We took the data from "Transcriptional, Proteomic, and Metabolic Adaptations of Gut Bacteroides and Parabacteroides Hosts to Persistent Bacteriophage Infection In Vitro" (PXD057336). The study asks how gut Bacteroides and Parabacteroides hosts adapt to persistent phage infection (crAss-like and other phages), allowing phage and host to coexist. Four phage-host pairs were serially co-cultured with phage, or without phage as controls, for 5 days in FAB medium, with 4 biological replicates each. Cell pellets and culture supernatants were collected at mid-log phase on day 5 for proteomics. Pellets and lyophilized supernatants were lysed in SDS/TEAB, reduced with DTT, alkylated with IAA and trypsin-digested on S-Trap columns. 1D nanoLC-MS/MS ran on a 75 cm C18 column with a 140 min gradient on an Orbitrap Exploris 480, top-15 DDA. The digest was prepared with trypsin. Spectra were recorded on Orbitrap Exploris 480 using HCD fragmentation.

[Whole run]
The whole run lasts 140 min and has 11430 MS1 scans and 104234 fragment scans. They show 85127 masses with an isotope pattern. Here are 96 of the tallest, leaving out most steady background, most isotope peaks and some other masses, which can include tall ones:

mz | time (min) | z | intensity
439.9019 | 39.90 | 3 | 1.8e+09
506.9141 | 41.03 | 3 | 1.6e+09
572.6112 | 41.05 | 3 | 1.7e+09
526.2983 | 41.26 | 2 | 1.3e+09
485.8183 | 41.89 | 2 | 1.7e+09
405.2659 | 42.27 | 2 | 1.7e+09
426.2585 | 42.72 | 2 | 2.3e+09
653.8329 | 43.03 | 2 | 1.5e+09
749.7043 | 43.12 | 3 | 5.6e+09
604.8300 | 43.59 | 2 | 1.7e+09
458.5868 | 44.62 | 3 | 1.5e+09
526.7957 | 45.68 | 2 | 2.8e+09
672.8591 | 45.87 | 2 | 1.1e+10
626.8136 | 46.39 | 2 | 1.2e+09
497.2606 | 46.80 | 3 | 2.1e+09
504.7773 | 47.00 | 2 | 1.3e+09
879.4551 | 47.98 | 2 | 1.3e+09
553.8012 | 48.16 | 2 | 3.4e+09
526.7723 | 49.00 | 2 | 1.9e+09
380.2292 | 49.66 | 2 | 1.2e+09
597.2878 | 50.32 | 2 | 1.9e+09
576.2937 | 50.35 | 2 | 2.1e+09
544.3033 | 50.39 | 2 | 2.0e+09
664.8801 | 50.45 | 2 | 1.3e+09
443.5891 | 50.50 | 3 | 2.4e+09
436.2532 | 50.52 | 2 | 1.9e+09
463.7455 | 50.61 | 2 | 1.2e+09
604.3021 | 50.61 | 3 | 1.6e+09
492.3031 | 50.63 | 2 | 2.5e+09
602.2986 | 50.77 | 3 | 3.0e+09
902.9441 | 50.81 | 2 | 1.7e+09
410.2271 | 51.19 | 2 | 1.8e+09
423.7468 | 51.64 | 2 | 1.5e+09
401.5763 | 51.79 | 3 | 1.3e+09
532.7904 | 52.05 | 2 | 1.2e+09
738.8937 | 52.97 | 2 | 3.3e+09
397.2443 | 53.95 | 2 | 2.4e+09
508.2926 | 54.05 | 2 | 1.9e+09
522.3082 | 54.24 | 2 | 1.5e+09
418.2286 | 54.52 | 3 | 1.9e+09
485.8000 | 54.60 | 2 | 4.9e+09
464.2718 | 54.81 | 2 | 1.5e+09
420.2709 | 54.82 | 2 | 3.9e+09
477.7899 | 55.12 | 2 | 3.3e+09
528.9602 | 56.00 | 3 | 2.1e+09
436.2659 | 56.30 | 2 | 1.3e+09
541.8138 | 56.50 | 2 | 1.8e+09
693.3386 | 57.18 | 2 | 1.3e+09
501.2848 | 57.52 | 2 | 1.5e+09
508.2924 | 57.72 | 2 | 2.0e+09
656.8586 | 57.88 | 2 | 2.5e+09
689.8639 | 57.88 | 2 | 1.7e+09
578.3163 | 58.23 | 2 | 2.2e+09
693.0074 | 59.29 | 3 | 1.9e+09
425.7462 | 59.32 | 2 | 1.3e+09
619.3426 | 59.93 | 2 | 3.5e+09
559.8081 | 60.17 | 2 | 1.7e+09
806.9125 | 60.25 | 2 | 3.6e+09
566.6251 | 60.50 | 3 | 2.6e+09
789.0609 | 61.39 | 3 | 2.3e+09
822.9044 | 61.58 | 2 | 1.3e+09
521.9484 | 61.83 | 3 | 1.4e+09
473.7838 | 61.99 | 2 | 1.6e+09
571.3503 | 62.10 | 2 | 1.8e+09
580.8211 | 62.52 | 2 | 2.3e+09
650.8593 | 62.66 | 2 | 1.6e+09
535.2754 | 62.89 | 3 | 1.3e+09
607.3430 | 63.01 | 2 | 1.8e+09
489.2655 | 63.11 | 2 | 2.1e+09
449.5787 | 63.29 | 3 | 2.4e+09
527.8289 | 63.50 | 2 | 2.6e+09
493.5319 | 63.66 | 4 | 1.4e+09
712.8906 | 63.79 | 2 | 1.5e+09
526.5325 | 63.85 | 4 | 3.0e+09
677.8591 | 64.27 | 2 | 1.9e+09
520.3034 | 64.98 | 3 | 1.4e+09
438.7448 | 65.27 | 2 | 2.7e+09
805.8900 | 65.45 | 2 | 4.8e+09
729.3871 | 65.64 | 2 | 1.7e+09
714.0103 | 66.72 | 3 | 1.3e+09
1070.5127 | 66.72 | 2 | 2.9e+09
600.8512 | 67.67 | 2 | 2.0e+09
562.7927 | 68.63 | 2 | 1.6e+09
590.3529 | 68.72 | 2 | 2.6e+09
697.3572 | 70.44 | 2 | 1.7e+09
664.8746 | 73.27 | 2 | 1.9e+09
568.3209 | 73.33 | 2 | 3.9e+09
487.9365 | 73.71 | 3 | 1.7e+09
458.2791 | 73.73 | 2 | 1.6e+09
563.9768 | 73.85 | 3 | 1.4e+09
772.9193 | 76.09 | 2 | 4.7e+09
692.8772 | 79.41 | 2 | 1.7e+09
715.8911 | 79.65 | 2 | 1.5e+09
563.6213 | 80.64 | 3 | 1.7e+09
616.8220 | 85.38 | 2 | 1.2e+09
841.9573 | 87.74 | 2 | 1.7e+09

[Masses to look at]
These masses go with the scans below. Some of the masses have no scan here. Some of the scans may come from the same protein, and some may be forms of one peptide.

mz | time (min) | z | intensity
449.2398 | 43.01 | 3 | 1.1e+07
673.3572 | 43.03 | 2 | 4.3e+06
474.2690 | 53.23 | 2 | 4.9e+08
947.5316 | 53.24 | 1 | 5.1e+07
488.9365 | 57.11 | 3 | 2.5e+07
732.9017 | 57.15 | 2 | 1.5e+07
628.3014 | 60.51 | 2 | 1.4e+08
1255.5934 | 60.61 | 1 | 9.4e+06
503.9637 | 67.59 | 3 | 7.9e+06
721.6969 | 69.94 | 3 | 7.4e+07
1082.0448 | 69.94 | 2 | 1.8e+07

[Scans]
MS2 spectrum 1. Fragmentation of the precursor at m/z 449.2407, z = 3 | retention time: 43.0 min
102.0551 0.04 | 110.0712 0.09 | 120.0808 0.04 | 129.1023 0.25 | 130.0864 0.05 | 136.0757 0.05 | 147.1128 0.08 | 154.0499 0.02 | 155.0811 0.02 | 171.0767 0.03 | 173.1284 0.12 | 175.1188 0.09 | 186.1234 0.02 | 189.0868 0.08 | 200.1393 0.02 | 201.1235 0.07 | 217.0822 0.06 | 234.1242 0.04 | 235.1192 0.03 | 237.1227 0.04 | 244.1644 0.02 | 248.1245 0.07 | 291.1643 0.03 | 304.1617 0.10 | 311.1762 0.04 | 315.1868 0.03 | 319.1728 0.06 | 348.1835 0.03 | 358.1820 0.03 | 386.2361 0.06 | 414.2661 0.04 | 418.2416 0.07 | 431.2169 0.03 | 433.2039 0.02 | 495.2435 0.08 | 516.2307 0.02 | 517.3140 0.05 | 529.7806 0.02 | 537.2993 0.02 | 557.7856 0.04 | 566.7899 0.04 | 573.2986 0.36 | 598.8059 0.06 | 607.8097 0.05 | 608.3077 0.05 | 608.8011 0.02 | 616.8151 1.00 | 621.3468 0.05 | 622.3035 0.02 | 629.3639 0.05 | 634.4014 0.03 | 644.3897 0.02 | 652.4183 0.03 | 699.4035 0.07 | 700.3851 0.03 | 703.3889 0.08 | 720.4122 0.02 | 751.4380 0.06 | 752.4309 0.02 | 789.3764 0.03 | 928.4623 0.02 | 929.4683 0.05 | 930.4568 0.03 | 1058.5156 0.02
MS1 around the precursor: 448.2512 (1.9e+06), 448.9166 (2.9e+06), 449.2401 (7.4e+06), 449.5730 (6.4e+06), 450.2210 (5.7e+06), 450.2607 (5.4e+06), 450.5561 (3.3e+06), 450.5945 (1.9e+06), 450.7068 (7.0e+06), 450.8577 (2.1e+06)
Best hit: ISSIRLNEEER
Posterior probability: 99%
Protein: Transcription termination/antitermination protein NusA (nusA, A0A3E4KRS6, Bacteroides intestinalis)
Fragment ions: imm. E 102.0551 | a2+ 173.1284 | y1+ 175.1188 | b2+ 201.1235 | y2+ 304.1617 | y3+ 433.2039 | y8++ 529.7806 | y9++ 573.2986 | y10-H2O++ 607.8097 | y10-NH3++ 608.3077 | y10++ 616.8151 | b6-H2O+ 652.4183 | y6+ 789.3764
Another precursor seems to contribute: RSNHVTLFVGSK, 3+, precursor 448.92. Ions: y1+ 147.1128 | y3+ 291.1643 | b3+ 358.1820 | b4+ 495.2435 | y5+ 537.2993 | y7+ 751.4380

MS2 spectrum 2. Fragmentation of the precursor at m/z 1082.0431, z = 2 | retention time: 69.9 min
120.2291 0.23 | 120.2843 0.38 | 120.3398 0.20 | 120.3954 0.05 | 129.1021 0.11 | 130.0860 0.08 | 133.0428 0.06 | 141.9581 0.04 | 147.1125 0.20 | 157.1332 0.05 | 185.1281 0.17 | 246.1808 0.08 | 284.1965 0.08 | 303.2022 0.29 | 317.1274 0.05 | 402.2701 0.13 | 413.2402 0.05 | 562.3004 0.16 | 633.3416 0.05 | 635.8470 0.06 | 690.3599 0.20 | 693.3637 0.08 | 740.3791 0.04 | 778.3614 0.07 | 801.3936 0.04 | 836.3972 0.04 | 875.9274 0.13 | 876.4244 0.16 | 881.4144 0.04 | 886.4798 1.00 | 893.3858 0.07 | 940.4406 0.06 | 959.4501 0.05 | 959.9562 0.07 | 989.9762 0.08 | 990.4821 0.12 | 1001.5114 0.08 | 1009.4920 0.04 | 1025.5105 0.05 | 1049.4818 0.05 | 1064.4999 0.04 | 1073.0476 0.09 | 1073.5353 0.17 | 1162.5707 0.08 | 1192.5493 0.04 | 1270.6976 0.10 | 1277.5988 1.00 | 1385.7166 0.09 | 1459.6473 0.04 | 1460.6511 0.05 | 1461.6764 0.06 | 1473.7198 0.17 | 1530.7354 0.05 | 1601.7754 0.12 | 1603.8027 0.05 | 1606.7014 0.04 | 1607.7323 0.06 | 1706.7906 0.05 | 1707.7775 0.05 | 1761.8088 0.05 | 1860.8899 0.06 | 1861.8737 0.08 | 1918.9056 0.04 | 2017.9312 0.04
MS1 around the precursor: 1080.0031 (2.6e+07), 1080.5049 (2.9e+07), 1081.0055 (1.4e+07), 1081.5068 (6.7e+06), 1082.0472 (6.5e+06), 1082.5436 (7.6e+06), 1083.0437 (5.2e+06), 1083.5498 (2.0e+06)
Best hit: IAVESYDDRIDPVGAC(+57.02)VGVK
Posterior probability: 99%
Protein: Transcription termination/antitermination protein NusA (nusA, A0A3E4KRS6, Bacteroides intestinalis)
Fragment ions: y1-H2O+ 129.1021 | y1-NH3+ 130.0860 | imm. C(cam) 133.0428 | y1+ 147.1125 | a2+ 157.1332 | b2+ 185.1281 | y2+ 246.1808 | b3+ 284.1965 | y3+ 303.2022 | internal C(+57.02)VG 317.1274 | y4+ 402.2701 | b4+ 413.2402 | y5+ 562.3004 | y6+ 633.3416 | y12++ 635.8470 | y7+ 690.3599 | y13++ 693.3637 | b7+ 778.3614 | b15++ 801.3936 | y16++ 875.9274 | y16++ isotope 876.4244 | b16++ 881.4144 | y9+ 886.4798 | b8+ 893.3858 | y17++ 940.4406 | b18++ 959.4501 | b18++ isotope 959.9562 | y18++ 989.9762 | y18++ isotope 990.4821 | y10+ 1001.5114 | b9+ 1049.4818 | precursor-NH3++ 1073.5353 | b10+ 1162.5707 | y12+ 1270.6976 | b11+ 1277.5988 | y13+ 1385.7166 | b13+ 1473.7198 | b14+ 1530.7354 | b15+ 1601.7754 | b16+ 1761.8088 | b17+ 1860.8899 | y17-H2O+ 1861.8737

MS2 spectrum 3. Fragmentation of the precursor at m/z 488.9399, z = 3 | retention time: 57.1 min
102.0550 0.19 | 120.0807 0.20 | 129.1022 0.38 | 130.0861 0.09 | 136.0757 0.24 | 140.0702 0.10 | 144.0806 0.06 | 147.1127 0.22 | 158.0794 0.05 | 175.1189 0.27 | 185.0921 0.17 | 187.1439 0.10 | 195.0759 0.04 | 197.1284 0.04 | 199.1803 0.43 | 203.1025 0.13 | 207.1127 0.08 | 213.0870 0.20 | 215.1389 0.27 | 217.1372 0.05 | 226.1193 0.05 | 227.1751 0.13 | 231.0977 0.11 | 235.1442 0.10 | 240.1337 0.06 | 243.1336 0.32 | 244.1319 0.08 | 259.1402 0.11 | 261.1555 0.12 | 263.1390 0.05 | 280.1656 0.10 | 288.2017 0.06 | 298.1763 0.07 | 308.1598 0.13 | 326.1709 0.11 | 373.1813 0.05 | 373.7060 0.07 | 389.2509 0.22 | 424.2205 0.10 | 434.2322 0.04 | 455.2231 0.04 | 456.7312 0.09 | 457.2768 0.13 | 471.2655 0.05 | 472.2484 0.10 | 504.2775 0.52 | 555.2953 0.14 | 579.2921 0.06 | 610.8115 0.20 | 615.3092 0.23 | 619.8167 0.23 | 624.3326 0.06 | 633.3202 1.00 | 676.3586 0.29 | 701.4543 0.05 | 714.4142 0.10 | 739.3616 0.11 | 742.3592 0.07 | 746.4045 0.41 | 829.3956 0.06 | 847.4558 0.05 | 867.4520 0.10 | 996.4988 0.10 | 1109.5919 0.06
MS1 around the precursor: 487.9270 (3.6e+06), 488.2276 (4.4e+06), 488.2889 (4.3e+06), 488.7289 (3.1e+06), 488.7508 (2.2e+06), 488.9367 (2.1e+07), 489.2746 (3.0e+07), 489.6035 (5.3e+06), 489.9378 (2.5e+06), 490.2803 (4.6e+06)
Best hit: ILELEKDSIYNK
Posterior probability: 90%
Protein: Transcription termination/antitermination protein NusA (nusA, A0A3E4KRS6, Bacteroides intestinalis)
Fragment ions: imm. E 102.0550 | y1-H2O+ 129.1022 | y1-NH3+ 130.0861 | imm. Y 136.0757 | y1+ 147.1127 | a2+ 199.1803 | b2+ 227.1751 | y2-NH3+ 244.1319 | y2+ 261.1555 | y3+ 424.2205 | y7++ 434.2322 | y9++ 555.2953 | y10-H2O++ 610.8115 | y10++ 619.8167 | y5+ 624.3326 | y11++ 676.3586 | y6+ 739.3616 | y7+ 867.4520 | y8+ 996.4988 | y9+ 1109.5919

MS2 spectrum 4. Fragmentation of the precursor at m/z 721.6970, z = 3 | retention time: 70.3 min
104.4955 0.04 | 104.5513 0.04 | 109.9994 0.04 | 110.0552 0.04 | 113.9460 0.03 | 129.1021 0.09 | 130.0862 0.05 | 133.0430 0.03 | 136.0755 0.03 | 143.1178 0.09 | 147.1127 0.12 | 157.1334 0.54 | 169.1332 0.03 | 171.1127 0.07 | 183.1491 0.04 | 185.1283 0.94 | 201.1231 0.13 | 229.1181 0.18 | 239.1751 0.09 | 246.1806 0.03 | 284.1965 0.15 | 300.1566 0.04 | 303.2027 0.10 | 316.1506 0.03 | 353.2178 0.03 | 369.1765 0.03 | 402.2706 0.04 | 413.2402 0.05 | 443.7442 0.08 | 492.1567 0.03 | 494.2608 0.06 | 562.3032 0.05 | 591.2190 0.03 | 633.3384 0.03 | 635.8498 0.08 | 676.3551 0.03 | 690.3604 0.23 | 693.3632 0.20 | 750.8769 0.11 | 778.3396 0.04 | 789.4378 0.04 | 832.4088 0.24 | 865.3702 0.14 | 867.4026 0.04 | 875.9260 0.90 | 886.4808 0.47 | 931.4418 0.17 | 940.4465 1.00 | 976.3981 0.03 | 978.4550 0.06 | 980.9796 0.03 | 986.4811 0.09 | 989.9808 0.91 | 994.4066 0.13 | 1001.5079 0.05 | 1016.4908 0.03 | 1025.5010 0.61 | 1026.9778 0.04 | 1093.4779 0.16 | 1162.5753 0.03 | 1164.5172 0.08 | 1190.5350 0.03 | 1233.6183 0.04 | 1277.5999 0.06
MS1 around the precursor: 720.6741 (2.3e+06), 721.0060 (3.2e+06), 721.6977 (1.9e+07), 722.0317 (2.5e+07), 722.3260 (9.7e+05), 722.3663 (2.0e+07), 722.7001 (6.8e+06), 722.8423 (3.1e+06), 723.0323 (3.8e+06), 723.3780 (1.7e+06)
Same neutral mass as scan 2, at another charge and at about the same time. Recurring here: that scan's y7+, y9+, y10+, y12++, y13++, y16++, y17++ and y18++.
Best hit: IAVESYDDRIDPVGAC(+57.02)VGVK
Posterior probability: 99%
Protein: Transcription termination/antitermination protein NusA (nusA, A0A3E4KRS6, Bacteroides intestinalis)
Fragment ions: y1-H2O+ 129.1021 | y1-NH3+ 130.0862 | imm. C(cam) 133.0430 | imm. Y 136.0755 | internal AV-CO 143.1178 | y1+ 147.1127 | a2+ 157.1334 | internal AV 171.1127 | b2+ 185.1283 | internal VE-CO 201.1231 | internal VE 229.1181 | y2+ 246.1806 | b3+ 284.1965 | internal AVE 300.1566 | y3+ 303.2027 | internal VES 316.1506 | internal DPVG 369.1765 | y4+ 402.2706 | b4+ 413.2402 | y9++ 443.7442 | y5+ 562.3032 | y6+ 633.3384 | y12++ 635.8498 | y7+ 690.3604 | y13++ 693.3632 | y14++ 750.8769 | y15++ 832.4088 | y16++ 875.9260 | y9+ 886.4808 | y17-H2O++ 931.4418 | y17++ 940.4465 | y18-H2O++ 980.9796 | y18++ 989.9808 | y10+ 1001.5079 | y19-H2O++ 1016.4908 | y19++ 1025.5010 | b10+ 1162.5753 | b11+ 1277.5999

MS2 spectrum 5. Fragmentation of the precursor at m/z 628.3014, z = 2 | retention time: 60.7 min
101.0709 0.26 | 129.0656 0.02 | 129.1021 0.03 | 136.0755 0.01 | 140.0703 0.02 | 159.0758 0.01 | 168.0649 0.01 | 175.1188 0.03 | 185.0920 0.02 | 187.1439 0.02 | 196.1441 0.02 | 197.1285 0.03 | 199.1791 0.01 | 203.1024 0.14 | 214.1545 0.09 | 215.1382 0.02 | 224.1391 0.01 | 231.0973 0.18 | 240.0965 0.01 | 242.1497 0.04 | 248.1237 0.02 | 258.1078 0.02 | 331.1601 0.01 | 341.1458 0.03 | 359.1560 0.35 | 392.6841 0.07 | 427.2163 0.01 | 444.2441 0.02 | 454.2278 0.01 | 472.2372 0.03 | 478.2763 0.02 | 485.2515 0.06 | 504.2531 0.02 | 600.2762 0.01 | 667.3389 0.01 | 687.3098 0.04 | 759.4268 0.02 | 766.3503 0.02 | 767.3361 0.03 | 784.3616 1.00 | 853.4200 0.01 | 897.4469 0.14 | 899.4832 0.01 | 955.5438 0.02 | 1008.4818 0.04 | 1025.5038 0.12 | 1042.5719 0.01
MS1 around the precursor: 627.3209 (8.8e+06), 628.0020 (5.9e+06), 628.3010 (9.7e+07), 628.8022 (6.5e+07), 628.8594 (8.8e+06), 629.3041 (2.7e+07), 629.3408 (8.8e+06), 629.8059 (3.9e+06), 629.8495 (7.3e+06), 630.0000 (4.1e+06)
Best hit: TEQIPSDFYR
Posterior probability: 99%
Protein: Transcription termination/antitermination protein NusA (nusA, A0A3E4KRS6, Bacteroides intestinalis)
Fragment ions: imm. Q 101.0709 | imm. Y 136.0755 | y1+ 175.1188 | internal PS 185.0920 | a2+ 203.1024 | internal QI-CO 214.1545 | b2+ 231.0973 | internal EQ-H2O 240.0965 | internal QI 242.1497 | internal EQ 258.1078 | a3+ 331.1601 | b3-H2O+ 341.1458 | b3+ 359.1560 | y6++ 392.6841 | a4+ 444.2441 | b4-H2O+ 454.2278 | b4+ 472.2372 | y3+ 485.2515 | y8-H2O++ 504.2531 | y4+ 600.2762 | y5+ 687.3098 | y6-H2O+ 766.3503 | y6-NH3+ 767.3361 | y6+ 784.3616 | y7+ 897.4469 | y8-NH3+ 1008.4818 | y8+ 1025.5038

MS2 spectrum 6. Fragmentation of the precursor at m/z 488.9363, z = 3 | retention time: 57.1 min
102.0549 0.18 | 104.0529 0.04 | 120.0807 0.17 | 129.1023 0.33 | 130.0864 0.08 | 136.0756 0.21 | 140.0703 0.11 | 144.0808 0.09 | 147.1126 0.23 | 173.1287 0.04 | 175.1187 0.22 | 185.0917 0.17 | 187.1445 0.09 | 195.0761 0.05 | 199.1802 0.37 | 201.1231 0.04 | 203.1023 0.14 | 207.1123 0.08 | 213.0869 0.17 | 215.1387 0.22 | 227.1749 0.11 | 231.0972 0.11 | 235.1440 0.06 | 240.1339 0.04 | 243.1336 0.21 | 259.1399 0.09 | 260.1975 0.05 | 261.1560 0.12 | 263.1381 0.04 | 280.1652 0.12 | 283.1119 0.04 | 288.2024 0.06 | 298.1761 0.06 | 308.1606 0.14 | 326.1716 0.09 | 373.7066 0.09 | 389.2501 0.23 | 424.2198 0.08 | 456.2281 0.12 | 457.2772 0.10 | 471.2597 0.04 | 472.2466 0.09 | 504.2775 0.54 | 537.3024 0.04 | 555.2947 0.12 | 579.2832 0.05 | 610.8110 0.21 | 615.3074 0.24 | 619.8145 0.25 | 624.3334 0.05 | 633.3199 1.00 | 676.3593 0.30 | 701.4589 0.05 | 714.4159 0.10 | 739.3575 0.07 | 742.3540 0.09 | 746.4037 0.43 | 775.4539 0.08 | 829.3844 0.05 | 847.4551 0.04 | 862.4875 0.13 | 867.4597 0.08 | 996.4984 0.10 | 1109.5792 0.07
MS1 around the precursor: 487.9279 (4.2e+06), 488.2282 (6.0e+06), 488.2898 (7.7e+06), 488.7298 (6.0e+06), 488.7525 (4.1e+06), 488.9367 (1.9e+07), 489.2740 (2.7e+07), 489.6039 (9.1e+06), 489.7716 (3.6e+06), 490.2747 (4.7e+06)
Same precursor as scan 3 and at about the same time. Recurring here: scan 3's y5+, y6+, y7+, y8+, y9+, y9++, y10++ and y11++.
Best hit: ILELEKDSIYNK
Posterior probability: 99%
Protein: Transcription termination/antitermination protein NusA (nusA, A0A3E4KRS6, Bacteroides intestinalis)
Fragment ions: imm. E 102.0549 | y1-H2O+ 129.1023 | y1-NH3+ 130.0864 | imm. Y 136.0756 | y1+ 147.1126 | a2+ 199.1802 | b2+ 227.1749 | y2+ 261.1560 | y3+ 424.2198 | y4+ 537.3024 | y9++ 555.2947 | y10-H2O++ 610.8110 | y10++ 619.8145 | y5+ 624.3334 | y11++ 676.3593 | y6+ 739.3575 | y7+ 867.4597 | y8+ 996.4984 | y9+ 1109.5792

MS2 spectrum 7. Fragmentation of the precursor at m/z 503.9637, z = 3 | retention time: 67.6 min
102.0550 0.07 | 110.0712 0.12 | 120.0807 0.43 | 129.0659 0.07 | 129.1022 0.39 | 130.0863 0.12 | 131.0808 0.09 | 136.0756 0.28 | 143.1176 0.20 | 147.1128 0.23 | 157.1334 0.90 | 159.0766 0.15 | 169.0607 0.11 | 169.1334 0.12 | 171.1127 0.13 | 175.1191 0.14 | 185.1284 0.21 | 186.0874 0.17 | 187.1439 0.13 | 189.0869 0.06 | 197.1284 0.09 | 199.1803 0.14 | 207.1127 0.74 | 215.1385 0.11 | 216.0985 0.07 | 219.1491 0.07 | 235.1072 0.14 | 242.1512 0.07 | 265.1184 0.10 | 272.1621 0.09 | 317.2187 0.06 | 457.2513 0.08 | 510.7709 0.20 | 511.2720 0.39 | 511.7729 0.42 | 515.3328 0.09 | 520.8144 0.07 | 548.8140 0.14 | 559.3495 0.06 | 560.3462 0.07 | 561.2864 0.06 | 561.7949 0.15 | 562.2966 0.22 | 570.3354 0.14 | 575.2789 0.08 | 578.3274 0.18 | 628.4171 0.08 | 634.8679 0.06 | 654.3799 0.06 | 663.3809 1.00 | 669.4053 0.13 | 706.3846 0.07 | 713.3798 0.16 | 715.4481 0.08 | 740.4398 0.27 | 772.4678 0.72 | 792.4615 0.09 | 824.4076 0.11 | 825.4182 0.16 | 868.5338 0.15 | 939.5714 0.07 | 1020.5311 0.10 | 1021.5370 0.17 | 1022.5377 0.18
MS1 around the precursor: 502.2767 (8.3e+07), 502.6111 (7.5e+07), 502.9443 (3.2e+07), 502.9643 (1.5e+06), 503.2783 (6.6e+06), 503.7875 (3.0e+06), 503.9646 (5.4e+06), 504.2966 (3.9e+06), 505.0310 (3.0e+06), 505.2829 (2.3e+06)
Best hit: AIGIDTAKAVLNAPR
Posterior probability: 99%
Protein: Transcription termination/antitermination protein NusA (nusA, A0A3E4KRS6, Bacteroides intestinalis)
Fragment ions: a2+ 157.1334 | y1+ 175.1191 | b2+ 185.1284 | b3+ 242.1512 | y4+ 457.2513 | y10++ 520.8144 | y5+ 570.3354 | y11++ 578.3274 | y12++ 634.8679 | y13-H2O++ 654.3799 | y13++ 663.3809 | y6+ 669.4053 | y7+ 740.4398 | y8+ 868.5338 | y9+ 939.5714
Another precursor seems to contribute: SFGSLQVLR, 2+, precursor 503.79. Ions: b2+ 235.1072 | y4+ 515.3328 | y5+ 628.4171 | y6+ 715.4481 | y7+ 772.4678

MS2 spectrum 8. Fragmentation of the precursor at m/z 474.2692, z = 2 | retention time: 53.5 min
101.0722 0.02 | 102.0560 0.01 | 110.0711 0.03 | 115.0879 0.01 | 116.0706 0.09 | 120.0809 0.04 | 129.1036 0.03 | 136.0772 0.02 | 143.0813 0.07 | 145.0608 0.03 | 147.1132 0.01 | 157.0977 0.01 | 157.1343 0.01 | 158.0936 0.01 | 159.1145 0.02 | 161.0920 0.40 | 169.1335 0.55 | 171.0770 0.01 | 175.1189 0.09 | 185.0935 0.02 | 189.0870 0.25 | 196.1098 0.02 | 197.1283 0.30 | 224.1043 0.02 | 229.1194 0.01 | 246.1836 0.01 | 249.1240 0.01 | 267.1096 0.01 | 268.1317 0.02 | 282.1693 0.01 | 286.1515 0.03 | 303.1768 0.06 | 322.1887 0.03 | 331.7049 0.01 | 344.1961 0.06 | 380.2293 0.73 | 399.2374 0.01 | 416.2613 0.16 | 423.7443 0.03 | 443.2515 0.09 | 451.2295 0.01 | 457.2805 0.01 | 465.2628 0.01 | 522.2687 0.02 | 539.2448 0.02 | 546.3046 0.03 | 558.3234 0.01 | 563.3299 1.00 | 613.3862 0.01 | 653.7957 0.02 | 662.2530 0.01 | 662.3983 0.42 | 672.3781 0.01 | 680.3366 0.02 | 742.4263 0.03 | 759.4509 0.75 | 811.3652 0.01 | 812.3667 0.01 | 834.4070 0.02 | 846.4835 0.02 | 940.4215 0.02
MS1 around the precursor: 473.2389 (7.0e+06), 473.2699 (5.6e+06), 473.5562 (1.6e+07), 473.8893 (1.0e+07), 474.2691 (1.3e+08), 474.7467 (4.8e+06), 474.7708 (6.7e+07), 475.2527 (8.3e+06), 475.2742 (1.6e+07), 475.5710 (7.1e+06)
Best hit: TSPVFLQR
Posterior probability: 99%
Protein: Transcription termination/antitermination protein NusA (nusA, A0A3E4KRS6, Bacteroides intestinalis)
Fragment ions: imm. Q 101.0722 | imm. F 120.0809 | internal SP-CO 157.0977 | y1-NH3+ 158.0936 | a2+ 161.0920 | internal PV-CO 169.1335 | b2-H2O+ 171.0770 | y1+ 175.1189 | internal SP 185.0935 | b2+ 189.0870 | internal PV 197.1283 | b3-H2O+ 268.1317 | y4++ 282.1693 | y2-NH3+ 286.1515 | y2+ 303.1768 | y5++ 331.7049 | internal PVF 344.1961 | y6++ 380.2293 | y3-NH3+ 399.2374 | y3+ 416.2613 | y7++ 423.7443 | internal PVFL 457.2805 | precursor-H2O++ 465.2628 | y4-NH3+ 546.3046 | y4+ 563.3299 | y5+ 662.3983 | y6-NH3+ 742.4263 | y6+ 759.4509 | y7+ 846.4835
Another precursor seems to contribute: IPMHEMSAAEFR, 3+, precursor 473.56. Ions: y2+ 322.1887 | y3+ 451.2295 | y4+ 522.2687 | y6+ 680.3366 | y8+ 940.4215

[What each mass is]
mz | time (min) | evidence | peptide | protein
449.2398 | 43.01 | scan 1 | ISSIRLNEEER | nusA
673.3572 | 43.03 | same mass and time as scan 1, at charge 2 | ISSIRLNEEER | nusA
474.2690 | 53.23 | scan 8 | TSPVFLQR | nusA
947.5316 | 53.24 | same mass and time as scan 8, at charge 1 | TSPVFLQR | nusA
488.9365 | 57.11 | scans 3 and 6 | ILELEKDSIYNK | nusA
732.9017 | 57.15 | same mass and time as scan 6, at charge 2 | ILELEKDSIYNK | nusA
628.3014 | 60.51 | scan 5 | TEQIPSDFYR | nusA
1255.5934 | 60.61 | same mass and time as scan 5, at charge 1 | TEQIPSDFYR | nusA
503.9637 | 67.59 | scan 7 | AIGIDTAKAVLNAPR | nusA
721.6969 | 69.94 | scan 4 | IAVESYDDRIDPVGAC(+57.02)VGVK | nusA
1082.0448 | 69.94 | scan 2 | IAVESYDDRIDPVGAC(+57.02)VGVK | nusA

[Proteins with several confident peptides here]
- Scans 1, 2, 3, 4, 5, 6, 7 and 8: 6 peptides of Transcription termination/antitermination protein NusA (nusA, A0A3E4KRS6, Bacteroides intestinalis). These scans cover residues 125-136, 172-181, 207-214, 243-262, 300-310 and 377-391 of its 440 residues.